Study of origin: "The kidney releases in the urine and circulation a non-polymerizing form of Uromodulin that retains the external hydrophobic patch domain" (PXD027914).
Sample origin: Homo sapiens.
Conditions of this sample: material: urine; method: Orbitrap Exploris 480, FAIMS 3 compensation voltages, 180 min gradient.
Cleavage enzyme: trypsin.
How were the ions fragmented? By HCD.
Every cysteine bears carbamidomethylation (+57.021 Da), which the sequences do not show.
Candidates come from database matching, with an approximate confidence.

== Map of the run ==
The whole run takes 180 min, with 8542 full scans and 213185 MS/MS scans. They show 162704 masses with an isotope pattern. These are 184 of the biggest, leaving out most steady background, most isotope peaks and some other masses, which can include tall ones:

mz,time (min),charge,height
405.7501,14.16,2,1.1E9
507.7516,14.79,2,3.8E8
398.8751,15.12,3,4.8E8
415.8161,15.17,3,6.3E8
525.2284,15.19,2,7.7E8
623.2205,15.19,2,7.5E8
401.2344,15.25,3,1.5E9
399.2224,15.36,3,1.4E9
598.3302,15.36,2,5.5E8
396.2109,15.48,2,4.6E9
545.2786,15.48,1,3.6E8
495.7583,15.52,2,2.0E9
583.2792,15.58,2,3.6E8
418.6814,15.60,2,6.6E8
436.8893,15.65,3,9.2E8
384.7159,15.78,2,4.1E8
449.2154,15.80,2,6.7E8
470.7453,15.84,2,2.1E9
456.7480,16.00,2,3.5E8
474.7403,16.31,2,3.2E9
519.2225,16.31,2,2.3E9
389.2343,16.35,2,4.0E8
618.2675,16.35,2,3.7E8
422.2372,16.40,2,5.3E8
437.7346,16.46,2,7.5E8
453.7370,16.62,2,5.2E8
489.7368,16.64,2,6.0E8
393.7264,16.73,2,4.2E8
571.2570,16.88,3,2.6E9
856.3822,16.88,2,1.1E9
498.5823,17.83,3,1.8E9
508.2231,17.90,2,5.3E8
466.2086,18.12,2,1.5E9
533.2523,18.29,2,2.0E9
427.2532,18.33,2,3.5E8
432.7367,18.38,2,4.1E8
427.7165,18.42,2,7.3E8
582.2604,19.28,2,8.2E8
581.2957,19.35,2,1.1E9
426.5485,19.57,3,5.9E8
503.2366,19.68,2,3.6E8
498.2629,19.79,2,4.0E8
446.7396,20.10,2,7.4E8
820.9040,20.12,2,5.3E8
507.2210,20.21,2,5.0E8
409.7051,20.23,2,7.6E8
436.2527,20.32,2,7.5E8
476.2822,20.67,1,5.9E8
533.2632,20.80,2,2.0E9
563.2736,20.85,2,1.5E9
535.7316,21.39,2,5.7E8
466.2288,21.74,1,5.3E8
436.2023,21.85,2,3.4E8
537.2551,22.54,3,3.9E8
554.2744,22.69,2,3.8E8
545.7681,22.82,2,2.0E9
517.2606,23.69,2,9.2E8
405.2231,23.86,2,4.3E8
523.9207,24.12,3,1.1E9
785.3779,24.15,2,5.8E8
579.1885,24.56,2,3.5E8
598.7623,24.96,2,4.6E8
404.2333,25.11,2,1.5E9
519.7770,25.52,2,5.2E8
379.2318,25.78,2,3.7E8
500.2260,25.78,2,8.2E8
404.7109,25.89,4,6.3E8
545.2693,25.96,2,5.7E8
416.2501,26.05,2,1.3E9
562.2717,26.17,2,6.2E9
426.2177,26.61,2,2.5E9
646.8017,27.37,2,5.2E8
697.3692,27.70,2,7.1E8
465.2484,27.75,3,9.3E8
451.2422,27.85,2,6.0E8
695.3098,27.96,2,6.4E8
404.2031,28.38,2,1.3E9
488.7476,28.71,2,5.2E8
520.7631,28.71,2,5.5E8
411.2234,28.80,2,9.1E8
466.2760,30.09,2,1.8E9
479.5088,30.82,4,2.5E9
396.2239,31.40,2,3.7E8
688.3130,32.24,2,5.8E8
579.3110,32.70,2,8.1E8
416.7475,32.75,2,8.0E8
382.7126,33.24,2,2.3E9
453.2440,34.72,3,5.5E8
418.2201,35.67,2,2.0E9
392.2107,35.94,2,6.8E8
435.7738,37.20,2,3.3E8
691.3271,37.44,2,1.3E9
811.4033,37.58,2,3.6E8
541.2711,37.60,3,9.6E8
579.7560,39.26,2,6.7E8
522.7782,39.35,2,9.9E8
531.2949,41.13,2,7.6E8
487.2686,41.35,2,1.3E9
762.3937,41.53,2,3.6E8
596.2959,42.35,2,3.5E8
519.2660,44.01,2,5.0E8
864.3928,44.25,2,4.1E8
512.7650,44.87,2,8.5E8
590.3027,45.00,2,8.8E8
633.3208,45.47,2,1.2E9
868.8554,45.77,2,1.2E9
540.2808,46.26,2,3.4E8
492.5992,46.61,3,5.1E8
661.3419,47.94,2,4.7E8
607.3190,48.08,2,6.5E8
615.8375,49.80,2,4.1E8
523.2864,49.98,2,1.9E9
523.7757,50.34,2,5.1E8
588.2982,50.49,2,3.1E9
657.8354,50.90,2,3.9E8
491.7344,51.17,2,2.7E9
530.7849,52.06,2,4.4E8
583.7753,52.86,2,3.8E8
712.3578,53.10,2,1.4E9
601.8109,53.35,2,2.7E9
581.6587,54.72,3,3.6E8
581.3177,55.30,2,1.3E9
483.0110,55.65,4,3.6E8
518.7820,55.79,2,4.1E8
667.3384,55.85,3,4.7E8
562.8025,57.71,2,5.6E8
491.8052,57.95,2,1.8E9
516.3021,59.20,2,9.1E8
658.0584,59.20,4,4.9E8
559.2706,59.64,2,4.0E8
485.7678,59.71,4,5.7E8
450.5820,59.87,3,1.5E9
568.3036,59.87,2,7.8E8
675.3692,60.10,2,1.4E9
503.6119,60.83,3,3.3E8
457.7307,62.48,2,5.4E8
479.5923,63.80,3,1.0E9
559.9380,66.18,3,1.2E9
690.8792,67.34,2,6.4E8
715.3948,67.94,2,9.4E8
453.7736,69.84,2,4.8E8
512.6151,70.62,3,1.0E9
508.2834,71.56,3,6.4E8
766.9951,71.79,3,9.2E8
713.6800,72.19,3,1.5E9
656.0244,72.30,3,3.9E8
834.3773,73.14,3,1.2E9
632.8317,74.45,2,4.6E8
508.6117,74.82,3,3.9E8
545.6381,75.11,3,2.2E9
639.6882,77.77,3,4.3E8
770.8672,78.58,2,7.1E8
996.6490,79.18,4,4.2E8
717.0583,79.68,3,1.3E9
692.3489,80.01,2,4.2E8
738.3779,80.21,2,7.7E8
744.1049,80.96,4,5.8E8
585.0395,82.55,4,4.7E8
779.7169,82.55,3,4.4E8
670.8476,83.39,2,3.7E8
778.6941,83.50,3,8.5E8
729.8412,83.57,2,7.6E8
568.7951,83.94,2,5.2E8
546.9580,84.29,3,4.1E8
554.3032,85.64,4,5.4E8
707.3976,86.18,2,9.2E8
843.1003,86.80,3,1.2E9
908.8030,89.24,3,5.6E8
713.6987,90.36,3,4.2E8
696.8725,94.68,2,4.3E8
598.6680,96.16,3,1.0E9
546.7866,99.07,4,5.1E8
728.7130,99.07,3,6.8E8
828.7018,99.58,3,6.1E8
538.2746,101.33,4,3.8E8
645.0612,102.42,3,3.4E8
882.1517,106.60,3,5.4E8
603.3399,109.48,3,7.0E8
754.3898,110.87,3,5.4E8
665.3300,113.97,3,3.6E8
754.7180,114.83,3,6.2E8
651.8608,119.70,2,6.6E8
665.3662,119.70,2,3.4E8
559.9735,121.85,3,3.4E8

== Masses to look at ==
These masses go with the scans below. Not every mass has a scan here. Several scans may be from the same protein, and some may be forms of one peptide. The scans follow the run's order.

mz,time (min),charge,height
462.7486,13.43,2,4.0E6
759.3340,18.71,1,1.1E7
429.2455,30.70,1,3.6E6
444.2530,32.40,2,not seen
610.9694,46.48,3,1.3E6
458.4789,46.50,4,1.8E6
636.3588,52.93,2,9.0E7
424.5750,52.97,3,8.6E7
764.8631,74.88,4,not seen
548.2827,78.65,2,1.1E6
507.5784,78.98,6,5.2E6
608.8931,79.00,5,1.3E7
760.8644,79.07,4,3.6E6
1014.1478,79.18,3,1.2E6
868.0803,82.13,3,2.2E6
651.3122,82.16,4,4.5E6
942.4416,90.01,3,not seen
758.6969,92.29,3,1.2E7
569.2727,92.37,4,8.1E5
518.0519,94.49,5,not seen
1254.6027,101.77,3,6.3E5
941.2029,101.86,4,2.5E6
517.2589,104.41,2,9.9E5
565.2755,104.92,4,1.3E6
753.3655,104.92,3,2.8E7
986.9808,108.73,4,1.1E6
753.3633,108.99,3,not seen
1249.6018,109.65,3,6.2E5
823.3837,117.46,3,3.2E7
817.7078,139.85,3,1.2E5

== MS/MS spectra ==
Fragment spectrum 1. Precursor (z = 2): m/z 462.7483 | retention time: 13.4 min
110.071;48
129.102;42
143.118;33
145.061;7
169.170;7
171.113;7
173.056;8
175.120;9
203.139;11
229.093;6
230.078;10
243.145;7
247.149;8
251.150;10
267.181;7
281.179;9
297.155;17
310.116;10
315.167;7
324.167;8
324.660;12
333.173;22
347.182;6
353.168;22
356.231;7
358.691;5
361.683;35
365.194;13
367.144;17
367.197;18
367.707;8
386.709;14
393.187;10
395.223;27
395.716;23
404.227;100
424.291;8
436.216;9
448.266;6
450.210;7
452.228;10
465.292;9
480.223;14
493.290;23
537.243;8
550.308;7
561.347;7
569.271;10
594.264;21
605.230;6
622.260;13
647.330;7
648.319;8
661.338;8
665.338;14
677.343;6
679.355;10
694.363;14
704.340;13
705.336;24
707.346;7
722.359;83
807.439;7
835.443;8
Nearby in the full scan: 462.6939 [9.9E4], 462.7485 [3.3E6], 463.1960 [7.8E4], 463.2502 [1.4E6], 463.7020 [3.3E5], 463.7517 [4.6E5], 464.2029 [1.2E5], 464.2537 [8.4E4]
Peaks accounted for:
- 203.14: y2 +IA
- 569.27: y6
- 243.15: b2 +KN
- 356.23: b3 +L
- 493.29: b4 +H
- 247.15: b4(2+)
- 550.31: b5 +G
- 665.34: b6 +D
- 333.17: b6(2+)
- 722.36: b7 +G
- 361.68: b7(2+)
- 835.44: b8 +I
- 647.33: b6-H2O
- 324.17: b6-H2O(2+)
- 324.66: b6-NH3(2+)
- 705.34: b7-NH3
- 353.17: b7-NH3(2+)
- 465.29: a4
- 694.36: a7
- 230.08: int(GDG)
- 310.12: int(HGD)
- 365.19: int(NLH)
- 110.07: immonium H
Proposed peptides: {"KNLHGDGIA": 0.95}
Protein: Vesicular integral-membrane protein VIP36 (LMAN2, Q12907) (or a close relative)

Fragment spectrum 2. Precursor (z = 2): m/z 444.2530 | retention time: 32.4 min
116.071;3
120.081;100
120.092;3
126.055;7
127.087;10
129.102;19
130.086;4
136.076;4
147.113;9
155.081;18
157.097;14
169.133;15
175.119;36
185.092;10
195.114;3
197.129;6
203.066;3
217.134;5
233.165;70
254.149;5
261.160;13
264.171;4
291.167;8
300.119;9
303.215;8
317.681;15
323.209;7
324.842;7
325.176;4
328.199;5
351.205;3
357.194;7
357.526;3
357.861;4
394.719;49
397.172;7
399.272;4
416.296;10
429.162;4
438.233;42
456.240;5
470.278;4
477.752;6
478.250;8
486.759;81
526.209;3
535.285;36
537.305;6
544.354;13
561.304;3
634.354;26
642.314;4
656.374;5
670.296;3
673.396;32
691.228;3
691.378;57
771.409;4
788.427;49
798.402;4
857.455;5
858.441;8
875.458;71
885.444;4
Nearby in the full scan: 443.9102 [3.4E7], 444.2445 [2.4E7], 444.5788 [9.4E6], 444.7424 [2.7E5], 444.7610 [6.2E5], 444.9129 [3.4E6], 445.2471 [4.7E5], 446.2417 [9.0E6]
Peaks accounted for:
- 147.11: y1 +K
- 291.17: y3 +GS
- 438.23: y4 +F
- 537.31: y5 +V
- 634.35: y6 +P
- 317.68: y6(2+)
- 691.38: y7 +G
- 788.43: y8 +P
- 394.72: y8(2+)
- 197.13: b2 +VP
- 254.15: b3 +G
- 351.21: b4 +P
- 129.10: y1-H2O
- 130.09: y1-NH3
- 771.41: y8-NH3
- 169.13: a2
- 323.21: a4
- 120.08: immonium F
Proposed peptides: {"VPGPVFGSK": 0.99}
Protein: Vesicular integral-membrane protein VIP36 (LMAN2, Q12907)

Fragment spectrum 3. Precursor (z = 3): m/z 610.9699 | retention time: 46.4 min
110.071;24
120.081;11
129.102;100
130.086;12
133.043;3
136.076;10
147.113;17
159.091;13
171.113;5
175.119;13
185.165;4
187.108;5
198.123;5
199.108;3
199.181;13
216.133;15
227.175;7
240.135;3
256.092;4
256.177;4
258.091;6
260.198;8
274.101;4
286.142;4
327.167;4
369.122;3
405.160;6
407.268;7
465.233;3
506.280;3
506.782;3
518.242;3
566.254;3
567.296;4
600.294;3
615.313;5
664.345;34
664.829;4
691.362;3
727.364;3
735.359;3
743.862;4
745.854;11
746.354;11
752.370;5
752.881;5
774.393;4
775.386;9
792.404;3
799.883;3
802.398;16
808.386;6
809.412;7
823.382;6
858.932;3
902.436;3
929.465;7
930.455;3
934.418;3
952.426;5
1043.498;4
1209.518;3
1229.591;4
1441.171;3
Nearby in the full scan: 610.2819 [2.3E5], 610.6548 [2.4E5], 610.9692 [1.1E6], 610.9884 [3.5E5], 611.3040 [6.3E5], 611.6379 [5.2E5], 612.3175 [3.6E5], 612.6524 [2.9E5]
Peaks accounted for:
- 147.11: y1 +K
- 260.20: y2 +L
- 407.27: y3 +F
- 567.30: y4 +C
- 664.35: y5 +P
- 792.40: y6 +Q
- 929.47: y7 +H
- 465.23: y7(2+)
- 1043.50: y8 +N
- 1229.59: y9 +W
- 743.86: y12(2+) +GSI
- 808.39: y13(2+) +E
- 216.13: b2 +SK
- 902.44: b8
- 129.10: y1-H2O
- 130.09: y1-NH3
- 775.39: y6-NH3
- 735.36: y12-NH3(2+)
- 799.88: y13-NH3(2+)
- 198.12: b2-H2O
- 199.11: b2-NH3
- 327.17: b3-H2O
- 256.09: int(EGS-H2O)
- 258.09: int(PC)
- 274.10: int(EGS)
- 405.16: int(PCF)
- 518.24: int(PCFL)
- 110.07: immonium H
- 120.08: immonium F
- 133.04: immonium C(cam)
- 159.09: immonium W
Proposed peptides: {"SKEGSIWNHQPCFLK": 0.99}
Protein: Vesicular integral-membrane protein VIP36 (LMAN2, Q12907)

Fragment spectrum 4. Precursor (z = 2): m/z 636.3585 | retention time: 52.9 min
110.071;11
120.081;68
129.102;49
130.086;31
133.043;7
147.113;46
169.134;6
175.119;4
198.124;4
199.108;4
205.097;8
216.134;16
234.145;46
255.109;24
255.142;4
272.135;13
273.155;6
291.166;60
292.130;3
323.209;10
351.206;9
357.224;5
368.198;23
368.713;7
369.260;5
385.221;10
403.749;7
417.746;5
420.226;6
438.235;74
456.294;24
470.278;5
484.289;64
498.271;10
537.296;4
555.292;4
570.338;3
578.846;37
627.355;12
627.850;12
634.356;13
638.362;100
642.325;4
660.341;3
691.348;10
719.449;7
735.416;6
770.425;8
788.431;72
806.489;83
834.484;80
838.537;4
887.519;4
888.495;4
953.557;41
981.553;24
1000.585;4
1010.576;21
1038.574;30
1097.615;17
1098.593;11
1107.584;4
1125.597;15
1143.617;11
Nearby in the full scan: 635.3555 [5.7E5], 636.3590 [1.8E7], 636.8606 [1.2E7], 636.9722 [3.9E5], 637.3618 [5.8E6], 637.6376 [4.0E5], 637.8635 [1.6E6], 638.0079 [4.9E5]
Relative to scan 2, the neutral mass is about 384.21 Da heavier. Recurring here: that scan's y1, y3, y4, y6 and y8. Moved by the same mass: scan 2's b3 to 638.36 (b6 here), b4 to 735.42 (b7 here).
Peaks accounted for:
- 147.11: y1 +K
- 234.15: y2 +S
- 291.17: y3 +G
- 438.24: y4 +F
- 634.36: y6 +PV
- 788.43: y8 +PG
- 1000.59: y10 +LV
- 578.85: y11(2+) +R
- 272.14: b2 +DR
- 385.22: b3 +L
- 484.29: b4 +V
- 638.36: b6 +PG
- 735.42: b7 +P
- 834.48: b8 +V
- 417.75: b8(2+)
- 981.55: b9 +F
- 1038.57: b10 +G
- 1125.60: b11 +S
- 129.10: y1-H2O
- 130.09: y1-NH3
- 216.13: y2-H2O
- 273.16: y3-H2O
- 420.23: y4-H2O
- 770.43: y8-H2O
- 570.34: y11-NH3(2+)
- 255.11: b2-NH3
- 357.22: a3
- 456.29: a4
- 806.49: a8
- 953.56: a9
- 1010.58: a10
- 1097.62: a11
- 627.36: precursor-H2O(2+)
- 627.85: precursor-NH3(2+)
- 205.10: int(FG)
- 292.13: int(FGS)
- 351.21: int(VPGP)
- 369.26: int(RLV)
- 498.27: int(PGPVF)
- 555.29: int(PGPVFG)
- 120.08: immonium F
Proposed peptides: {"DRLVPGPVFGSK": 0.99}
Protein: Vesicular integral-membrane protein VIP36 (LMAN2, Q12907)

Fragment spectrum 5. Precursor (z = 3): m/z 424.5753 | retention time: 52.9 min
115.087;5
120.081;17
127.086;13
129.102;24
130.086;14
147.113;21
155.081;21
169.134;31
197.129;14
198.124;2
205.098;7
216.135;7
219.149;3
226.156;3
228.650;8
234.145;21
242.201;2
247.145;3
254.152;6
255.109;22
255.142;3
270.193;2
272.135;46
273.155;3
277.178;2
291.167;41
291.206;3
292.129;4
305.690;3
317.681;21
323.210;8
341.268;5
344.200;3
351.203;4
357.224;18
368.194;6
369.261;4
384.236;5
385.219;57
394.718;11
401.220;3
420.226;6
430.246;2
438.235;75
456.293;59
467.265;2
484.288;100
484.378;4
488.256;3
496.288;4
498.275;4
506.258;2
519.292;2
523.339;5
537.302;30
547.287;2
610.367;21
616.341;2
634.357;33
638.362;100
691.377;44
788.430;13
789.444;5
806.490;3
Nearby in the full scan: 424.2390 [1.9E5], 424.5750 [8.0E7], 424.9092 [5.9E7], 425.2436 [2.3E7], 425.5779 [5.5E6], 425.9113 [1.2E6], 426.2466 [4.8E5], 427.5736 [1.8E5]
The same neutral mass as scan 4, at another charge and at about the same time. Shared peaks include scan 4's b4, b6, y1, y2, y3, y4, y6 and y8.
Peaks accounted for:
- 147.11: y1 +K
- 234.15: y2 +S
- 291.17: y3 +G
- 438.24: y4 +F
- 537.30: y5 +V
- 634.36: y6 +P
- 317.68: y6(2+)
- 691.38: y7 +G
- 788.43: y8 +P
- 394.72: y8(2+)
- 272.14: b2 +DR
- 385.22: b3 +L
- 484.29: b4 +V
- 638.36: b6 +PG
- 129.10: y1-H2O
- 130.09: y1-NH3
- 216.14: y2-H2O
- 273.16: y3-H2O
- 420.23: y4-H2O
- 519.29: y5-H2O
- 616.34: y6-H2O
- 255.11: b2-NH3
- 368.19: b3-NH3
- 467.27: b4-NH3
- 357.22: a3
- 456.29: a4
- 610.37: a6
- 127.09: int(PG-CO)
- 155.08: int(PG)
- 169.13: int(VP-CO)
- 197.13: int(VP)
- 205.10: int(FG)
- 219.15: int(VF-CO)
- 247.15: int(VF)
- 254.15: int(VPG)
- 270.19: int(RL)
- 292.13: int(FGS)
- 344.20: int(PVF)
- 351.20: int(VPGP)
- 369.26: int(RLV)
- 401.22: int(GPVF)
- 120.08: immonium F
Proposed peptides: {"DRLVPGPVFGSK": 0.99}
Protein: Vesicular integral-membrane protein VIP36 (LMAN2, Q12907)

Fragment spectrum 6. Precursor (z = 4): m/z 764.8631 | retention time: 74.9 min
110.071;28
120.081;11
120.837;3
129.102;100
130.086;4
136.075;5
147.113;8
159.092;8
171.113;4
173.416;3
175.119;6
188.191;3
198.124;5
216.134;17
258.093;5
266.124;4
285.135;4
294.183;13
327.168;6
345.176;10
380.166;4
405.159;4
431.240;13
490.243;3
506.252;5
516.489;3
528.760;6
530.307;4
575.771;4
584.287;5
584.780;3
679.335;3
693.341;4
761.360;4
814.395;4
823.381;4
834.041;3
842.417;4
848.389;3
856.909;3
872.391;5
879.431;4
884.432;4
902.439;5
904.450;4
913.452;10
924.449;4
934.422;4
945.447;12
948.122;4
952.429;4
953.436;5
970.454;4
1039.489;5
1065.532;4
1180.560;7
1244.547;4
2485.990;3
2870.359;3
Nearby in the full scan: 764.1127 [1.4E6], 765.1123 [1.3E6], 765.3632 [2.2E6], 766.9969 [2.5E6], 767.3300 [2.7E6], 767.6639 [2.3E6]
Compared with scan 3, the neutral mass is about 1225.54 Da heavier. Shared peaks include scan 3's b2, b8 and y1.
Peaks accounted for:
- 147.11: y1 +K
- 294.18: y2 +F
- 431.24: y3 +H
- 530.31: y4 +V
- 814.40: y6 +M(ox)H
- 1244.55: y9 +DWE
- 945.45: y14(2+)
- 216.13: b2 +SK
- 345.18: b3 +E
- 902.44: b8
- 1039.49: b9 +H
- 584.29: b10(2+) +Q
- 129.10: y1-H2O
- 130.09: y1-NH3
- 1065.53: y8-CH4SO
- 1180.56: y9-CH4SO
- 198.12: b2-H2O
- 327.17: b3-H2O
- 884.43: b8-H2O
- 575.77: b10-NH3(2+)
- 380.17: int(NHQ)
- 405.16: int(PCF)
- 761.36: int(PCFLKD)
- 110.07: immonium H
- 120.08: immonium F
- 159.09: immonium W
Proposed peptides: {"SKEGSIWNHQPCFLKDWEM(ox)HVHFK": 0.90}
Protein: Vesicular integral-membrane protein VIP36 (LMAN2, Q12907)

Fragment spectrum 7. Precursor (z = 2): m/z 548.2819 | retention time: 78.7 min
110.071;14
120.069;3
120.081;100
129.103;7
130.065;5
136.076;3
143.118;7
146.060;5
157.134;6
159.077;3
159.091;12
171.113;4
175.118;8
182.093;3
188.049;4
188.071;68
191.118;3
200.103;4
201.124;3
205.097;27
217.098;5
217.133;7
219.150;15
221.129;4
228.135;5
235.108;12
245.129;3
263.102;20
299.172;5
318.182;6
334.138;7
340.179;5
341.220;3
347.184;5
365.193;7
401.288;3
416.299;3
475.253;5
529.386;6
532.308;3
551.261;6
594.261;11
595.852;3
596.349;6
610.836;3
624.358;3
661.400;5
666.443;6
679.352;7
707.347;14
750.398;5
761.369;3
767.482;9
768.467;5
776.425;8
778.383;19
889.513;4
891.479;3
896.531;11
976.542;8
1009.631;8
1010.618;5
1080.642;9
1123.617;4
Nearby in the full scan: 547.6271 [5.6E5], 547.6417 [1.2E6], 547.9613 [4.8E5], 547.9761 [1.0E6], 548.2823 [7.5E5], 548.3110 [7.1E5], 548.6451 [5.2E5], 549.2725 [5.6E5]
Peaks accounted for:
- 205.10: y1 +W
- 318.18: y2 +L
- 228.14: b2 +NL
- 365.19: b3 +H
- 594.26: b6 +GDG
- 707.35: b7 +I
- 778.38: b8 +A
- 891.48: b9 +L
- 347.18: b3-H2O
- 761.37: b8-NH3
- 679.35: a7
- 110.07: immonium H
- 159.09: immonium W
Proposed peptides: {"NLHGDGIALW": 0.95}
Protein: Vesicular integral-membrane protein VIP36 (LMAN2, Q12907) (or a close relative)

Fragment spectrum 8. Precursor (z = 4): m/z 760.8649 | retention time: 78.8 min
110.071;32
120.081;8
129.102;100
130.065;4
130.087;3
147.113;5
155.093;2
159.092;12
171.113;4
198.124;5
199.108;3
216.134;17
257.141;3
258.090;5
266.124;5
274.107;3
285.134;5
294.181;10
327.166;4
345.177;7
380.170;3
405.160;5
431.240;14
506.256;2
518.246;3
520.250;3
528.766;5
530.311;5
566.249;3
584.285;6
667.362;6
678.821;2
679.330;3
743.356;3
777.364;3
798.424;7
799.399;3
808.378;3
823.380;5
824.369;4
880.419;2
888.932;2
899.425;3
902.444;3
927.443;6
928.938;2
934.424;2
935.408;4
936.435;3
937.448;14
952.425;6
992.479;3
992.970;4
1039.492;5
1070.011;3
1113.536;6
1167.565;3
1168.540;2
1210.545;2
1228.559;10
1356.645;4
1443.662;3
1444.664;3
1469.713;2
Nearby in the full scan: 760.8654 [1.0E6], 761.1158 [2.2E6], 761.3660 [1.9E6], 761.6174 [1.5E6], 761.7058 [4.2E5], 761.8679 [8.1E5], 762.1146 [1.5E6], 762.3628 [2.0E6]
Compared with scan 6, the neutral mass is about 15.99 Da lighter. Shared peaks include that scan's b3, b8, b9, b10(2+), y1, y2, y3 and y4. Moved by the same mass, divided by the ion's charge: scan 6's y9 to 1228.56, y14(2+) to 937.45.
Peaks accounted for:
- 147.11: y1 +K
- 294.18: y2 +F
- 431.24: y3 +H
- 530.31: y4 +V
- 667.36: y5 +H
- 927.44: y7 +EM
- 1113.54: y8 +W
- 1228.56: y9 +D
- 1356.65: y10 +K
- 678.82: y10(2+)
- 1469.71: y11 +L
- 888.93: y13(2+) +CF
- 937.45: y14(2+) +P
- 1070.01: y16(2+) +HQ
- 880.42: y20(3+)
- 899.43: y21(3+) +G
- 216.13: b2 +SK
- 345.18: b3 +E
- 902.44: b8
- 1039.49: b9 +H
- 520.25: b9(2+)
- 1167.57: b10 +Q
- 584.29: b10(2+)
- 129.10: y1-H2O
- 130.09: y1-NH3
- 257.14: y4-NH3(2+)
- 1210.55: y9-H2O
- 928.94: y14-NH3(2+)
- 992.48: y15-H2O(2+)
- 992.97: y15-NH3(2+)
- 198.12: b2-H2O
- 199.11: b2-NH3
- 327.17: b3-H2O
- 777.36: b13-H2O(2+)
- 258.09: int(PC)
- 266.12: int(HQ)
- 285.13: int(HF)
- 380.17: int(NHQ)
- 405.16: int(PCF)
- 518.25: int(PCFL)
- 566.25: int(WNHQ)
- 110.07: immonium H
- 120.08: immonium F
- 159.09: immonium W
Proposed peptides: {"SKEGSIWNHQPCFLKDWEMHVHFK": 0.99}
Protein: Vesicular integral-membrane protein VIP36 (LMAN2, Q12907)

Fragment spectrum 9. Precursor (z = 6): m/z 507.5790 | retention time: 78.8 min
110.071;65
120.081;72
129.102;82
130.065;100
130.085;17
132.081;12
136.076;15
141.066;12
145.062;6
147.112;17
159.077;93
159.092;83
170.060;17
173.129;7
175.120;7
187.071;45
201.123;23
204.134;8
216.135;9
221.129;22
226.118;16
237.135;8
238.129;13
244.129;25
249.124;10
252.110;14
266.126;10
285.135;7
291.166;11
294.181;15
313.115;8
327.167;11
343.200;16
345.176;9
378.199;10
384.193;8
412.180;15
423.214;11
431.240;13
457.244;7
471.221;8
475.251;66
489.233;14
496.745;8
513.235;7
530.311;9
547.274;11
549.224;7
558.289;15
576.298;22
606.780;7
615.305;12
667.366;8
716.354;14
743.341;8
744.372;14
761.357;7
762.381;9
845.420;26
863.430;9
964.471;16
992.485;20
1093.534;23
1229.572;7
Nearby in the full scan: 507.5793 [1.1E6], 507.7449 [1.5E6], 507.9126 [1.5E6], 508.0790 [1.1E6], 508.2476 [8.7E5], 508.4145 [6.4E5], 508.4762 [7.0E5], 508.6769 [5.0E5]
The same neutral mass as scan 8, in a different charge state and at about the same time. Shared peaks include that scan's b2, b3, y1, y2, y3, y4 and y5.
Peaks accounted for:
- 147.11: y1 +K
- 294.18: y2 +F
- 431.24: y3 +H
- 530.31: y4 +V
- 667.37: y5 +H
- 216.14: b2 +SK
- 345.18: b3 +E
- 489.23: b5 +GS
- 964.47: b16(2+)
- 129.10: y1-H2O
- 130.09: y1-NH3
- 992.49: y15-H2O(2+)
- 327.17: b3-H2O
- 384.19: b4-H2O
- 471.22: b5-H2O
- 110.07: immonium H
- 120.08: immonium F
- 159.09: immonium W
Proposed peptides: {"SKEGSIWNHQPCFLKDWEMHVHFK": 0.90}
Protein: Vesicular integral-membrane protein VIP36 (LMAN2, Q12907)

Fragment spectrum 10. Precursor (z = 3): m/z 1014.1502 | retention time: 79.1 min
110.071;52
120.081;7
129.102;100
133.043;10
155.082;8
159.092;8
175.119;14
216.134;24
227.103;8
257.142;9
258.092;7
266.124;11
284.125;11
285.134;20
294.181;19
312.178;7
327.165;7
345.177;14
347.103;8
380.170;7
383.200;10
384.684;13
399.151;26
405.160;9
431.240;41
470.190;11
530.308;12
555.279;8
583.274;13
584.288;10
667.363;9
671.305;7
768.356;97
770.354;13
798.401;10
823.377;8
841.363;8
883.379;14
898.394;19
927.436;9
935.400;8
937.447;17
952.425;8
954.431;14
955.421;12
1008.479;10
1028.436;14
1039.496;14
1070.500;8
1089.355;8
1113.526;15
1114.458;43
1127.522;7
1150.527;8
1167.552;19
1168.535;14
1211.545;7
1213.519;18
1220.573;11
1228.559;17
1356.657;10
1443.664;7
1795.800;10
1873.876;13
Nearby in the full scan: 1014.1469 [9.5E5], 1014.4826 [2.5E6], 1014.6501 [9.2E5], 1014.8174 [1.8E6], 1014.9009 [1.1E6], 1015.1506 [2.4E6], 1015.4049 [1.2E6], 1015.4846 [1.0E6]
The same neutral mass as scan 9, at another charge and at about the same time. Recurring here: that scan's b2, b3, y2, y3, y4 and y5.
Peaks accounted for:
- 294.18: y2 +FK
- 431.24: y3 +H
- 530.31: y4 +V
- 667.36: y5 +H
- 798.40: y6 +M
- 1113.53: y8 +WE
- 1228.56: y9 +D
- 1356.66: y10 +K
- 1873.88: y14
- 937.45: y14(2+)
- 216.13: b2 +SK
- 345.18: b3 +E
- 1039.50: b9
- 1167.55: b10 +Q
- 584.29: b10(2+)
- 129.10: y1-H2O
- 257.14: y4-NH3(2+)
- 1211.55: y9-NH3
- 327.17: b3-H2O
- 1150.53: b10-NH3
- 1008.48: precursor-NH3(3+)
- 380.17: int(NHQ)
- 405.16: int(PCF)
- 110.07: immonium H
- 120.08: immonium F
- 133.04: immonium C(cam)
- 159.09: immonium W
Proposed peptides: {"SKEGSIWNHQPCFLKDWEMHVHFK": 0.99}
Protein: Vesicular integral-membrane protein VIP36 (LMAN2, Q12907)

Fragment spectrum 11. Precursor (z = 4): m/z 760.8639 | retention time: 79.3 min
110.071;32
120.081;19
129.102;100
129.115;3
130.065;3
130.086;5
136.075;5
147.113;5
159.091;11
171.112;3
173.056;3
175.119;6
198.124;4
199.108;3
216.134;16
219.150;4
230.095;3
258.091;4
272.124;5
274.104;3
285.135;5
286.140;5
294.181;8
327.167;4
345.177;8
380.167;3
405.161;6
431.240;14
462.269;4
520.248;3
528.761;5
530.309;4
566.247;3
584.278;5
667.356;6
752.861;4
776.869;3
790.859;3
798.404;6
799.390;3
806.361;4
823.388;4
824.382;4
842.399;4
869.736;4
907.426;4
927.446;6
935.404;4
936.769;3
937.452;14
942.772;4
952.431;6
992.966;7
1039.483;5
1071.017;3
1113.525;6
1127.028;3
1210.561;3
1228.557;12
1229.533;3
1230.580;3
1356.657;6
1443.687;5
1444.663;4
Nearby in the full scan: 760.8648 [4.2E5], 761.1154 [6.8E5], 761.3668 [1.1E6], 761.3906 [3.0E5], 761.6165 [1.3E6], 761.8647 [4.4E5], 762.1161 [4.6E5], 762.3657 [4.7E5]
Same neutral mass as scan 10, in a different charge state and at about the same time. Recurring here: scan 10's y3, y4, y5, y6, y8, y9, y10 and y14(2+).
Peaks accounted for:
- 147.11: y1 +K
- 294.18: y2 +F
- 431.24: y3 +H
- 530.31: y4 +V
- 667.36: y5 +H
- 798.40: y6 +M
- 927.45: y7 +E
- 1113.53: y8 +W
- 1228.56: y9 +D
- 1356.66: y10 +K
- 937.45: y14(2+)
- 1127.03: y17(2+) +NHQ
- 216.13: b2 +SK
- 345.18: b3 +E
- 1039.48: b9
- 520.25: b9(2+)
- 584.28: b10(2+) +Q
- 129.10: y1-H2O
- 130.09: y1-NH3
- 1210.56: y9-H2O
- 992.97: y15-NH3(2+)
- 198.12: b2-H2O
- 199.11: b2-NH3
- 327.17: b3-H2O
- 230.10: int(PC-CO)
- 258.09: int(PC)
- 274.10: int(EGS)
- 285.14: int(HF)
- 380.17: int(NHQ)
- 405.16: int(PCF)
- 566.25: int(WNHQ)
- 110.07: immonium H
- 120.08: immonium F
- 159.09: immonium W
Proposed peptides: {"SKEGSIWNHQPCFLKDWEMHVHFK": 0.99}
Protein: Vesicular integral-membrane protein VIP36 (LMAN2, Q12907)

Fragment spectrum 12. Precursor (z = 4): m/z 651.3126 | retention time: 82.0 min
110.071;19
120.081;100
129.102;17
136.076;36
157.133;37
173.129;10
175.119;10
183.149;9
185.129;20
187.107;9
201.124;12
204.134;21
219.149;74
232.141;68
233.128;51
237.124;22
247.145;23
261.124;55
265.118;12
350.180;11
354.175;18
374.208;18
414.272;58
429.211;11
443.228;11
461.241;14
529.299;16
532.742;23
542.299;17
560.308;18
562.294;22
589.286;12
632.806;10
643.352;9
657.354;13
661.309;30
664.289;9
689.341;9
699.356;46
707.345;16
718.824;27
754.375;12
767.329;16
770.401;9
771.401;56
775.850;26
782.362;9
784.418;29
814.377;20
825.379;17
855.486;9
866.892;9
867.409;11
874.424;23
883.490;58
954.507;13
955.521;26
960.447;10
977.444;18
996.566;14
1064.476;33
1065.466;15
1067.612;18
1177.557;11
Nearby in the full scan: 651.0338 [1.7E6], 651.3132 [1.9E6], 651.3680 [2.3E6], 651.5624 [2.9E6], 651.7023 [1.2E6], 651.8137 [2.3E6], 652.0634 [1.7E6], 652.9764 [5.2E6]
Peaks accounted for:
- 175.12: y1 +R
- 232.14: y2 +G
- 562.29: y5 +SKD
- 699.36: y6 +H
- 350.18: y6(2+)
- 814.38: y7 +D
- 977.44: y8 +Y
- 1064.48: y9 +S
- 532.74: y9(2+)
- 1177.56: y10 +L
- 589.29: y10(2+)
- 632.81: y11(2+) +S
- 661.31: y12(2+) +G
- 718.82: y13(2+) +N(deam)
- 775.85: y14(2+) +N
- 825.38: y15(2+) +V
- 247.15: b2 +VF
- 767.33: y14-NH3(2+)
- 219.15: a2
- 173.13: int(IS-CO)
- 187.11: int(SV)
- 201.12: int(IS)
- 233.13: int(PY-CO)
- 261.12: int(PY)
- 374.21: int(PYI)
- 461.24: int(PYIS)
- 560.31: int(PYISV)
- 707.35: int(PYISVM(ox))
- 110.07: immonium H
- 120.08: immonium F
- 136.08: immonium Y
Proposed peptides: {"VFPYISVM(ox)VNN(deam)GSLSYDHSKDGR": 0.90, "VFP(ox)YISVMVNN(deam)GSLSYDHSKDGR": 0.05}
Localization is not certain.
Protein: Vesicular integral-membrane protein VIP36 (LMAN2, Q12907)

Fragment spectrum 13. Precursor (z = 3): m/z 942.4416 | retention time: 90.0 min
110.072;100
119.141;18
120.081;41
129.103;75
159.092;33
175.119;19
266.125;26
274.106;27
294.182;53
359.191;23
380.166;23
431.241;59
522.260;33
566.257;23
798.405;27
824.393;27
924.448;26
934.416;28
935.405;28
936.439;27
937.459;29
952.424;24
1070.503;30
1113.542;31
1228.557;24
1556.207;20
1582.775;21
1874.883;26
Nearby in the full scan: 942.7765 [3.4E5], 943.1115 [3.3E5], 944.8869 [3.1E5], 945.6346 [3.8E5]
Compared with scan 11, the neutral mass is about 215.12 Da lighter. Recurring here: scan 11's y2, y3, y6, y8, y9 and y14(2+).
Peaks accounted for:
- 294.18: y2 +FK
- 431.24: y3 +H
- 798.41: y6 +MHV
- 1113.54: y8 +WE
- 1228.56: y9 +D
- 937.46: y14(2+)
- 274.11: b3 +EGS
- 952.42: b8
- 129.10: y1-H2O
- 934.42: b8-H2O
- 935.41: b8-NH3
- 936.44: precursor-H2O(3+)
- 266.13: int(HQ)
- 380.17: int(NHQ)
- 110.07: immonium H
- 120.08: immonium F
- 159.09: immonium W
Proposed peptides: {"EGSIWNHQPCFLKDWEMHVHFK": 0.90}
Protein: Vesicular integral-membrane protein VIP36 (LMAN2, Q12907)

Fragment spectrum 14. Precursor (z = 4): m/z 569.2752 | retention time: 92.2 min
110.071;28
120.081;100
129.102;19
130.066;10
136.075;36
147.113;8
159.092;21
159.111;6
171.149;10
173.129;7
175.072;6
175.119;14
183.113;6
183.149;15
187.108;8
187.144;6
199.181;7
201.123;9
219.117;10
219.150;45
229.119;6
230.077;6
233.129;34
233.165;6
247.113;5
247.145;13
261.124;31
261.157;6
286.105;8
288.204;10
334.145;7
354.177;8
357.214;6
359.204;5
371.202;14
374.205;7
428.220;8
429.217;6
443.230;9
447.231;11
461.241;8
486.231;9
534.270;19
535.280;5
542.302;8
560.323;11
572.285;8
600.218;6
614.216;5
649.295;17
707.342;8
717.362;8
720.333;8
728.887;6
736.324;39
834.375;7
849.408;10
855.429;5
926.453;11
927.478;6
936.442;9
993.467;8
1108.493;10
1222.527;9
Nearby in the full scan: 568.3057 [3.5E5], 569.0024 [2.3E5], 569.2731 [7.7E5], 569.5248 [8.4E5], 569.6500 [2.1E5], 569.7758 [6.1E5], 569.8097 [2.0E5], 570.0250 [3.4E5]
Compared with scan 12, this peptide measures about 328.15 Da lighter. Shared peaks include that scan's b2. Moved by the same mass: that scan's y6 to 371.20 (y3 here), y7 to 486.23 (y4 here), y8 to 649.30 (y5 here), y9 to 736.32 (y6 here), y10 to 849.41 (y7 here).
Peaks accounted for:
- 147.11: y1 +K
- 371.20: y3 +HS
- 486.23: y4 +D
- 649.30: y5 +Y
- 736.32: y6 +S
- 849.41: y7 +L
- 936.44: y8 +S
- 993.47: y9 +G
- 1108.49: y10 +N(deam)
- 1222.53: y11 +N
- 247.15: b2 +VF
- 129.10: y1-H2O
- 354.18: y3-NH3
- 219.15: a2
- 159.11: int(SV-CO)
- 173.13: int(IS-CO)
- 183.11: int(IS-H2O)
- 187.11: int(SV)
- 201.12: int(IS)
- 219.12: int(VM(ox)-CO)
- 230.08: int(NN(deam))
- 233.13: int(PY-CO)
- 247.11: int(VM(ox))
- 261.12: int(PY)
- 334.15: int(SVM(ox))
- 374.21: int(PYI)
- 447.23: int(ISVM(ox))
- 461.24: int(PYIS)
- 707.34: int(PYISVM(ox))
- 110.07: immonium H
- 120.08: immonium F
- 136.08: immonium Y
Proposed peptides: {"VFPYISVM(ox)VNN(deam)GSLSYDHSK": 0.85}
Protein: Vesicular integral-membrane protein VIP36 (LMAN2, Q12907)

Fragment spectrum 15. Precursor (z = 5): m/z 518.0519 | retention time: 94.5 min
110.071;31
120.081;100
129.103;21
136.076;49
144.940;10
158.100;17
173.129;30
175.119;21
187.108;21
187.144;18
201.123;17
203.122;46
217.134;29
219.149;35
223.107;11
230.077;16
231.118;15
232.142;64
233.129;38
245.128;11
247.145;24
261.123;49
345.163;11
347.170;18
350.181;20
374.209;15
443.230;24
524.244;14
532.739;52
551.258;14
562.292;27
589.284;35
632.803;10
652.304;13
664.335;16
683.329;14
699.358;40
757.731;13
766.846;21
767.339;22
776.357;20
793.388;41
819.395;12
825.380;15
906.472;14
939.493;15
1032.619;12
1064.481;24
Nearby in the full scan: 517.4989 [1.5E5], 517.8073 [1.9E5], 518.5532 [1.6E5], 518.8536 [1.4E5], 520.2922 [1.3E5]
Relative to scan 12, this peptide measures about 16.00 Da lighter. The peaks in common include that scan's y5, y6, y6(2+), y9, y9(2+), y10(2+), y11(2+) and y15(2+).
Peaks accounted for:
- 175.12: y1 +R
- 232.14: y2 +G
- 347.17: y3 +D
- 562.29: y5 +SK
- 699.36: y6 +H
- 350.18: y6(2+)
- 1064.48: y9 +SYD
- 532.74: y9(2+)
- 589.28: y10(2+) +L
- 632.80: y11(2+) +S
- 825.38: y15(2+)
- 247.15: b2 +VF
- 652.30: y12-H2O(2+)
- 766.85: y14-H2O(2+)
- 767.34: y14-NH3(2+)
- 219.15: a2
- 173.13: int(IS-CO)
- 187.11: int(SV)
- 201.12: int(IS)
- 203.12: int(VM-CO)
- 217.13: int(FP-CO)
- 230.08: int(NN(deam))
- 231.12: int(VM)
- 233.13: int(PY-CO)
- 245.13: int(FP)
- 261.12: int(PY)
- 345.16: int(MVN)
- 374.21: int(PYI)
- 110.07: immonium H
- 120.08: immonium F
- 136.08: immonium Y
Proposed peptides: {"VFPYISVMVNN(deam)GSLSYDHSKDGR": 0.70, "VFPYISVMVN(deam)NGSLSYDHSKDGR": 0.20}
Protein: Vesicular integral-membrane protein VIP36 (LMAN2, Q12907)

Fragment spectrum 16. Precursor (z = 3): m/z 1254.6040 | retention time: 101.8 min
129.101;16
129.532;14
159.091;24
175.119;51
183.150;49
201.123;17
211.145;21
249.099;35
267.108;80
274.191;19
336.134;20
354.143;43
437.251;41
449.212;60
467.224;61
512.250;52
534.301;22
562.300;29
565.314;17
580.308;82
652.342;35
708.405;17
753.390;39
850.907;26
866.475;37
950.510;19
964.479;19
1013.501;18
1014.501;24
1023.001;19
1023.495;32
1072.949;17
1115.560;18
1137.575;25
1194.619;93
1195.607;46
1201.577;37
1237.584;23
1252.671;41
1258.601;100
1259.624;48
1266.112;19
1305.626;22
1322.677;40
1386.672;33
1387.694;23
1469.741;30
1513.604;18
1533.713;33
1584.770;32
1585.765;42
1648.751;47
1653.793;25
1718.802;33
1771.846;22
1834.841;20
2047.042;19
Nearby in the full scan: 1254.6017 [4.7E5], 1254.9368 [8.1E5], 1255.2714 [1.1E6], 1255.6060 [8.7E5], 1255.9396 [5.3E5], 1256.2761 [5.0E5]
Peaks accounted for:
- 175.12: y1 +R
- 274.19: y2 +V
- 437.25: y3 +Y
- 565.31: y4 +Q
- 652.34: y5 +S
- 753.39: y6 +T
- 866.48: y7 +L
- 1013.50: y8 +M(ox)
- 1201.58: y10 +ST
- 1258.60: y11 +G
- 1386.67: y12 +Q
- 1533.71: y13 +F
- 1648.75: y14 +D
- 1834.84: y15 +W
- 1023.00: y17(2+) +PL
- 267.11: b2 +EH
- 354.14: b3 +S
- 467.22: b4 +L
- 580.31: b5 +I
- 708.41: b6 +K
- 1252.67: b11
- 964.48: b18(2+)
- 1194.62: y11-CH4SO
- 1322.68: y12-CH4SO
- 1469.74: y13-CH4SO
- 1584.77: y14-CH4SO
- 249.10: b2-H2O
- 336.13: b3-H2O
- 449.21: b4-H2O
- 562.30: b5-H2O
- 950.51: b8-H2O
- 850.91: b16-NH3(2+)
- 183.15: int(PL-CO)
- 201.12: int(SL)
- 211.15: int(PL)
- 512.25: int(PLWD)
- 159.09: immonium W
- 1023.50: y17(2+)+i
- 1585.77: y14-CH4SO+i
Proposed peptides: {"EHSLIKPYQGVGSSSM(ox)PLWDFQGSTM(ox)LTSQYVR": 0.99}
Protein: Vesicular integral-membrane protein VIP36 (LMAN2, Q12907)

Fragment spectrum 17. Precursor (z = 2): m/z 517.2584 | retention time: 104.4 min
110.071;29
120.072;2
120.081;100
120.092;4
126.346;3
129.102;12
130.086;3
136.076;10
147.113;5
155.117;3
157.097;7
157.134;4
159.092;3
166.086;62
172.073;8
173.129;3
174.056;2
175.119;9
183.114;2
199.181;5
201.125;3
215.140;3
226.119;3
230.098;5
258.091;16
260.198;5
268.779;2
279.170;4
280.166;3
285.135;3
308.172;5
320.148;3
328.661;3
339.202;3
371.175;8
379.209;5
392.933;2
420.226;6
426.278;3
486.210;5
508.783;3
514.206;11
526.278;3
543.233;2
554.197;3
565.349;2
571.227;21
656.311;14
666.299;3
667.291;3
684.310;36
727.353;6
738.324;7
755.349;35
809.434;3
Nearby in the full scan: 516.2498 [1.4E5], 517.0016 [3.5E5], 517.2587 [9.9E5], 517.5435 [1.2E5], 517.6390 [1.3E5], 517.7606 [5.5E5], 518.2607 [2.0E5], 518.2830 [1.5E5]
Peaks accounted for:
- 166.09: y1 +F
- 279.17: y2 +I
- 514.21: b4
- 571.23: b5 +G
- 684.31: b6 +L
- 755.35: b7 +A
- 554.20: b5-NH3
- 666.30: b6-H2O
- 738.32: b7-NH3
- 486.21: a4
- 543.23: a5
- 727.35: a7
- 285.14: int(FH)
- 308.17: int(HGL)
- 379.21: int(HGLA)
- 110.07: immonium H
- 120.08: immonium F
Proposed peptides: {"DNFHGLAIF": 0.98}
Protein: Vesicular integral-membrane protein VIP36 (LMAN2, Q12907)

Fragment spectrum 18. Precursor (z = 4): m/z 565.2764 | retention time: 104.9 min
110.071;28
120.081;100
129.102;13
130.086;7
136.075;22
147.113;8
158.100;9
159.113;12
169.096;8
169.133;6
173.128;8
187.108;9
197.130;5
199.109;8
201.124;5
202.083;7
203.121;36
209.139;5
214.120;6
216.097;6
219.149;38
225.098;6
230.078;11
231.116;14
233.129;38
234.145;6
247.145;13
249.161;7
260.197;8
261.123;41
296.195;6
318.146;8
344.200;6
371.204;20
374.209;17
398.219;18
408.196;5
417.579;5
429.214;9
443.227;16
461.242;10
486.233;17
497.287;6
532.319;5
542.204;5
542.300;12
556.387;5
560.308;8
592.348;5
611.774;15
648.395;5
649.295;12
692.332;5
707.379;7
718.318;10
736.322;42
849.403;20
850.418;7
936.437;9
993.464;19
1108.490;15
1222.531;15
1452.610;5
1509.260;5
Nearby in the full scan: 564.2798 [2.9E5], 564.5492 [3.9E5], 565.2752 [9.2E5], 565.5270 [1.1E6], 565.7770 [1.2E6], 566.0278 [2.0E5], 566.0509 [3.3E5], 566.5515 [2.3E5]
Against scan 14, this peptide measures about 16.00 Da lighter. The peaks in common include scan 14's y4, y5, y6, y7, y8, y9, y10 and y11.
Peaks accounted for:
- 147.11: y1 +K
- 234.15: y2 +S
- 371.20: y3 +H
- 486.23: y4 +D
- 649.30: y5 +Y
- 736.32: y6 +S
- 849.40: y7 +L
- 936.44: y8 +S
- 993.46: y9 +G
- 1108.49: y10 +N(deam)
- 1222.53: y11 +N
- 611.77: y11(2+)
- 247.15: b2 +VF
- 344.20: b3 +P
- 707.38: b6 +YIS
- 129.10: y1-H2O
- 130.09: y1-NH3
- 718.32: y6-H2O
- 219.15: a2
- 159.11: int(SV-CO)
- 169.10: int(SV-H2O)
- 173.13: int(IS-CO)
- 187.11: int(SV)
- 201.12: int(IS)
- 202.08: int(NN(deam)-CO)
- 203.12: int(VM-CO)
- 214.12: int(VN)
- 225.10: int(HS)
- 230.08: int(NN(deam))
- 231.12: int(VM)
- 233.13: int(PY-CO)
- 261.12: int(PY)
- 318.15: int(SVM)
- 374.21: int(PYI)
- 461.24: int(PYIS)
- 560.31: int(PYISV)
- 110.07: immonium H
- 120.08: immonium F
- 136.08: immonium Y
Proposed peptides: {"VFPYISVMVNN(deam)GSLSYDHSK": 0.90}
Protein: Vesicular integral-membrane protein VIP36 (LMAN2, Q12907)

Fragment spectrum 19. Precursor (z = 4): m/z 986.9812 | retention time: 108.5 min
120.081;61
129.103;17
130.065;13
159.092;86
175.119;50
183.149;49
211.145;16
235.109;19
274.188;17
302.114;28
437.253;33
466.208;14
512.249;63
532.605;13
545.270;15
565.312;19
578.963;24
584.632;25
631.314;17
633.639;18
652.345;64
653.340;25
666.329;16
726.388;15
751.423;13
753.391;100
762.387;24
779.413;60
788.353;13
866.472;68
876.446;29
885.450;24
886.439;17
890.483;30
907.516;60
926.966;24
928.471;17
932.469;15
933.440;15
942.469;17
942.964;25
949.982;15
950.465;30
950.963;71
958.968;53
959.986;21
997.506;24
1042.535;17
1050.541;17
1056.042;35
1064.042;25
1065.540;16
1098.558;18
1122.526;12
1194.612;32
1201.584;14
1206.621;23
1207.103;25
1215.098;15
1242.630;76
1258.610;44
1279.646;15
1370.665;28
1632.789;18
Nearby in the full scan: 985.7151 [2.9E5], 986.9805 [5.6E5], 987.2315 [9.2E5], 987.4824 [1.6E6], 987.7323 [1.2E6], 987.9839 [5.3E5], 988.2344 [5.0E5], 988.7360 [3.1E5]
Against scan 16, this peptide measures about 183.11 Da heavier. Shared peaks include scan 16's y1, y2, y3, y4, y5, y6 and y7.
Peaks accounted for:
- 175.12: y1 +R
- 274.19: y2 +V
- 437.25: y3 +Y
- 565.31: y4 +Q
- 652.35: y5 +S
- 753.39: y6 +T
- 866.47: y7 +L
- 997.51: y8 +M
- 1098.56: y9 +T
- 1242.63: y11 +GS
- 1370.67: y12 +Q
- 1632.79: y14 +DF
- 466.21: b3 +(carb)-REH
- 666.33: b5 +SL
- 779.41: b6 +I
- 907.52: b7 +K
- 726.39: b12(2+)
- 532.61: b14(3+) +GS
- 885.45: b16(2+) +SS
- 958.97: b17(2+) +M(ox)
- 1064.04: b19(2+) +PL
- 762.39: b6-NH3
- 890.48: b7-NH3
- 876.45: b16-H2O(2+)
- 950.47: b17-NH3(2+)
- 751.42: a6
- 183.15: int(PL-CO)
- 211.15: int(PL)
- 302.11: int(WD)
- 512.25: int(PLWD)
- 545.27: int(PYQGV)
- 120.08: immonium F
- 159.09: immonium W
Proposed peptides: {"(carb)-REHSLIKPYQGVGSSSM(ox)PLWDFQGSTMLTSQYVR": 0.60, "(carb)-REHSLIKPYQGVGSSSMPLW(ox)DFQGSTMLTSQYVR": 0.05}
Localization is not certain.
Protein: Vesicular integral-membrane protein VIP36 (LMAN2, Q12907), if the peptide is right

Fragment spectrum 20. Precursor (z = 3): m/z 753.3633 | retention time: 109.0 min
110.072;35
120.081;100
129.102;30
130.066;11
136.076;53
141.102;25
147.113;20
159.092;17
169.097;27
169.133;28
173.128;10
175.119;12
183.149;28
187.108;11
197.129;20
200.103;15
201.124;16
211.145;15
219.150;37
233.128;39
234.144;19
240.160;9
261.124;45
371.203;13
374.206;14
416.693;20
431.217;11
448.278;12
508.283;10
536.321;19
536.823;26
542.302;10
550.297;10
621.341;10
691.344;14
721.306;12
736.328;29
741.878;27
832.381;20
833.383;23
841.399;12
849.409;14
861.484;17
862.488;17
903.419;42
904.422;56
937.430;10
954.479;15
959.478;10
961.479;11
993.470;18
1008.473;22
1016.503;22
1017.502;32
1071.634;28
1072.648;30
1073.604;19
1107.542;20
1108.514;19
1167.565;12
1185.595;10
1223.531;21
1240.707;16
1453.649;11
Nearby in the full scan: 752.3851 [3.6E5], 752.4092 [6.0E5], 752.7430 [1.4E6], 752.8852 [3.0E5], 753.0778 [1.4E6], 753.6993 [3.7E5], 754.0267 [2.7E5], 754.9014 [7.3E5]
The same neutral mass as scan 18, in a different charge state, but 4 min later. Recurring here: that scan's y1, y2, y3, y6, y7 and y9.
Peaks accounted for:
- 147.11: y1 +K
- 234.14: y2 +S
- 371.20: y3 +H
- 736.33: y6 +SYD
- 849.41: y7 +L
- 993.47: y9 +GS
- 129.10: y1-H2O
- 832.38: y7-NH3
- 416.69: y7-NH3(2+)
- 219.15: a2
- 374.21: int(PYI)
- 110.07: immonium H
- 120.08: immonium F
- 136.08: immonium Y
Proposed peptides: {"VFPYISVMVNN(deam)GSLSYDHSK": 0.60, "VFPYISVMVN(deam)NGSLSYDHSK": 0.10}
Protein: Vesicular integral-membrane protein VIP36 (LMAN2, Q12907), if the peptide is right

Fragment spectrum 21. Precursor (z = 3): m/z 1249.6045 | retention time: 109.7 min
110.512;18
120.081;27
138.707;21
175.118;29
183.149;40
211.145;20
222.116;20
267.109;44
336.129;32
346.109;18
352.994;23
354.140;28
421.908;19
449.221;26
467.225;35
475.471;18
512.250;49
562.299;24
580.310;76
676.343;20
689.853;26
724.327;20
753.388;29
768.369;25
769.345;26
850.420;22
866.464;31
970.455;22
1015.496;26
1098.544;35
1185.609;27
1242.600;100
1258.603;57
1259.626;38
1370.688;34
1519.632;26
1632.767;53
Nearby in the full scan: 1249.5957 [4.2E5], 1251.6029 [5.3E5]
Peaks accounted for:
- 175.12: y1 +R
- 753.39: y6
- 866.46: y7 +L
- 1098.54: y9 +TM
- 1185.61: y10 +S
- 1242.60: y11 +G
- 1370.69: y12 +Q
- 1632.77: y14 +DF
- 267.11: b2 +EH
- 354.14: b3 +S
- 467.23: b4 +L
- 580.31: b5 +I
- 336.13: b3-H2O
- 449.22: b4-H2O
- 562.30: b5-H2O
- 689.85: b13-H2O(2+)
- 850.42: b16-H2O(2+)
- 183.15: int(PL-CO)
- 211.15: int(PL)
- 512.25: int(PLWD)
- 120.08: immonium F
Proposed peptides: {"EHSLIKPYQGVGSSSM(ox)PLWDFQGSTMLTSQYVR isolated at M+1": 0.70, "EHSLIKPYQGVGSSSMPLW(ox)DFQGSTMLTSQYVR isolated at M+1": 0.10, "EHSLIKP(ox)YQGVGSSSMPLWDFQGSTMLTSQYVR isolated at M+1": 0.05, "EHSLIKPYQGVGSSSMP(ox)LWDFQGSTMLTSQYVR isolated at M+1": 0.05}
Localization is not certain.
Protein: Vesicular integral-membrane protein VIP36 (LMAN2, Q12907)

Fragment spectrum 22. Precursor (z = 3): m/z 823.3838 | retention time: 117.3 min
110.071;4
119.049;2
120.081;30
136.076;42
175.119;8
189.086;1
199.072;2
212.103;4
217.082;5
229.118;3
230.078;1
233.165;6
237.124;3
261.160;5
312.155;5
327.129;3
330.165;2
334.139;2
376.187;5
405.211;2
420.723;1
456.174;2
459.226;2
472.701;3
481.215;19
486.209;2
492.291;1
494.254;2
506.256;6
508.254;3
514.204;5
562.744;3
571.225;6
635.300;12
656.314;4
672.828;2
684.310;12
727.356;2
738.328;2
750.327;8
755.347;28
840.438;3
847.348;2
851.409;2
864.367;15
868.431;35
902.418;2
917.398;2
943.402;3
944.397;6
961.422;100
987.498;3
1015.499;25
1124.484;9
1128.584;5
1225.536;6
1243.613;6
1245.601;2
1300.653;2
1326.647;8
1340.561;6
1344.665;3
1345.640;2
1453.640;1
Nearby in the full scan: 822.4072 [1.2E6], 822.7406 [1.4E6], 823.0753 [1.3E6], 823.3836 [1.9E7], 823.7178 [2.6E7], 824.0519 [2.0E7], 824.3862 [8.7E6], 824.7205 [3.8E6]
Relative to scan 17, this peptide measures about 1434.63 Da heavier. The peaks in common include scan 17's b4, b5, b6 and b7.
Peaks accounted for:
- 175.12: y1 +R
- 405.21: y3 +TE
- 506.26: y4 +T
- 635.30: y5 +E
- 750.33: y6 +D
- 864.37: y7 +N
- 961.42: y8 +P
- 481.22: y8(2+)
- 1124.48: y9 +Y
- 562.74: y9(2+)
- 1225.54: y10 +T
- 1340.56: y11 +D
- 1453.64: y12 +L
- 230.08: b2 +DN
- 514.20: b4 +FH
- 571.23: b5 +G
- 684.31: b6 +L
- 755.35: b7 +A
- 868.43: b8 +I
- 1015.50: b9 +F
- 508.25: b9(2+)
- 1128.58: b10 +L
- 1243.61: b11 +D
- 1344.67: b12 +T
- 672.83: b12(2+)
- 847.35: y7-NH3
- 943.40: y8-H2O
- 944.40: y8-NH3
- 472.70: y8-NH3(2+)
- 738.33: b7-NH3
- 851.41: b8-NH3
- 1326.65: b12-H2O
- 486.21: a4
- 656.31: a6
- 727.36: a7
- 840.44: a8
- 987.50: a9
- 189.09: int(DT-CO)
- 199.07: int(DT-H2O)
- 212.10: int(PN)
- 217.08: int(DT)
- 229.12: int(LD)
- 233.17: int(IF-CO)
- 261.16: int(IF)
- 312.16: int(LDT-H2O)
- 327.13: int(PND)
- 330.17: int(LDT)
- 376.19: int(FLD)
- 456.17: int(PNDE)
- 110.07: immonium H
- 120.08: immonium F
- 136.08: immonium Y
Proposed peptides: {"DNFHGLAIFLDTYPNDETTER": 0.99}
Protein: Vesicular integral-membrane protein VIP36 (LMAN2, Q12907)

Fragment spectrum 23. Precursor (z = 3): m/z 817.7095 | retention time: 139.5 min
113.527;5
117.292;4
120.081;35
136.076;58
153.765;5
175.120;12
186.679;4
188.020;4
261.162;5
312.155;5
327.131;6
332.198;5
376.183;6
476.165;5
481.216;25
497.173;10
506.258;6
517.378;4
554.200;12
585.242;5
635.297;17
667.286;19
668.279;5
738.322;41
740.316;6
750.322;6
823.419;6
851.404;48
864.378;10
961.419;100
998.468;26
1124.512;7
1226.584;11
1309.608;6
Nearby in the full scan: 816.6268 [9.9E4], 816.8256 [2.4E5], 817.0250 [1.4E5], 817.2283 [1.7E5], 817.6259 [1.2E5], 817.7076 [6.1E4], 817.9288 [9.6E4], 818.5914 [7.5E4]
Compared with scan 22, this peptide measures about 17.02 Da lighter. Recurring here: that scan's y1, y4, y5, y6, y7, y8 and y8(2+). Shifted by that mass: scan 22's b4 to 497.17, b5 to 554.20, b6 to 667.29, b7 to 738.32, b8 to 851.40.
Peaks accounted for:
- 175.12: y1 +R
- 506.26: y4 +TTE
- 635.30: y5 +E
- 750.32: y6 +D
- 864.38: y7 +N
- 961.42: y8 +P
- 481.22: y8(2+)
- 497.17: b4
- 554.20: b5 +G
- 667.29: b6 +L
- 738.32: b7 +A
- 851.40: b8 +I
- 998.47: b9 +F
- 1226.58: b11 +LD
- 1309.61: b12-H2O
- 261.16: int(IF)
- 327.13: int(PND)
- 332.20: int(AIF)
- 120.08: immonium F
- 136.08: immonium Y
Proposed peptides: {"DN(-nh3)FHGLAIFLDTYPNDETTER": 0.70}
Protein: Vesicular integral-membrane protein VIP36 (LMAN2, Q12907), if the peptide is right

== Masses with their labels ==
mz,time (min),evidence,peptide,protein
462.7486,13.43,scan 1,KNLHGDGIA,LMAN2 (or a close relative)
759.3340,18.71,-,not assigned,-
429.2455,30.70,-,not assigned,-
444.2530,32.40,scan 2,VPGPVFGSK,LMAN2
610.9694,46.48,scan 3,SKEGSIWNHQPCFLK,LMAN2
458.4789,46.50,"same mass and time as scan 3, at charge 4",SKEGSIWNHQPCFLK,LMAN2
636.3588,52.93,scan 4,DRLVPGPVFGSK,LMAN2
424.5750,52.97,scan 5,DRLVPGPVFGSK,LMAN2
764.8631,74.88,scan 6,SKEGSIWNHQPCFLKDWEM(ox)HVHFK,LMAN2
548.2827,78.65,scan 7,NLHGDGIALW,LMAN2 (or a close relative)
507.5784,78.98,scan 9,SKEGSIWNHQPCFLKDWEMHVHFK,LMAN2
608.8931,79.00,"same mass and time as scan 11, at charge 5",SKEGSIWNHQPCFLKDWEMHVHFK,LMAN2
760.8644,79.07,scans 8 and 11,SKEGSIWNHQPCFLKDWEMHVHFK,LMAN2
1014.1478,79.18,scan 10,SKEGSIWNHQPCFLKDWEMHVHFK,LMAN2
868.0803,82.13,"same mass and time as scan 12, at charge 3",VFPYISVM(ox)VNN(deam)GSLSYDHSKDGR (site uncertain),LMAN2
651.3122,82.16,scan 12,VFPYISVM(ox)VNN(deam)GSLSYDHSKDGR (site uncertain),LMAN2
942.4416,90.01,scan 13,EGSIWNHQPCFLKDWEMHVHFK,LMAN2
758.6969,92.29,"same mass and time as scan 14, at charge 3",VFPYISVM(ox)VNN(deam)GSLSYDHSK,LMAN2
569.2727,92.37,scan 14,VFPYISVM(ox)VNN(deam)GSLSYDHSK,LMAN2
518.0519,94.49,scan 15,VFPYISVMVNN(deam)GSLSYDHSKDGR (uncertain),LMAN2
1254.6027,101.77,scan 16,EHSLIKPYQGVGSSSM(ox)PLWDFQGSTM(ox)LTSQYVR,LMAN2
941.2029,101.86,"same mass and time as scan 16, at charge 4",EHSLIKPYQGVGSSSM(ox)PLWDFQGSTM(ox)LTSQYVR,LMAN2
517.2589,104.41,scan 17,DNFHGLAIF,LMAN2
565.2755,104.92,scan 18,VFPYISVMVNN(deam)GSLSYDHSK,LMAN2
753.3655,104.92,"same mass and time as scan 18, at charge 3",VFPYISVMVNN(deam)GSLSYDHSK,LMAN2
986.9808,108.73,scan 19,(carb)-REHSLIKPYQGVGSSSM(ox)PLWDFQGSTMLTSQYVR (uncertain),"LMAN2, if the peptide is right"
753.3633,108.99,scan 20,VFPYISVMVNN(deam)GSLSYDHSK (uncertain),"LMAN2, if the peptide is right"
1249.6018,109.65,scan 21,EHSLIKPYQGVGSSSM(ox)PLWDFQGSTMLTSQYVR isolated at M+1 (site uncertain),LMAN2
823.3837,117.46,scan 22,DNFHGLAIFLDTYPNDETTER,LMAN2
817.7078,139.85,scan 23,DN(-nh3)FHGLAIFLDTYPNDETTER (uncertain),"LMAN2, if the peptide is right"

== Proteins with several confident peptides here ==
- Scans 1, 2, 3, 4, 5, 6, 7, 8, 9, 10, 11, 12, 13, 14, 15, 16, 17, 18, 21 and 22: 12 peptides of Vesicular integral-membrane protein VIP36 (LMAN2, Q12907). These scans cover residues 57-89, 96-119, 126-136 and 140-195 of its 356 residues. 2 of the peptides could also come from a close relative. Scans 19, 20 and 23 may belong here too.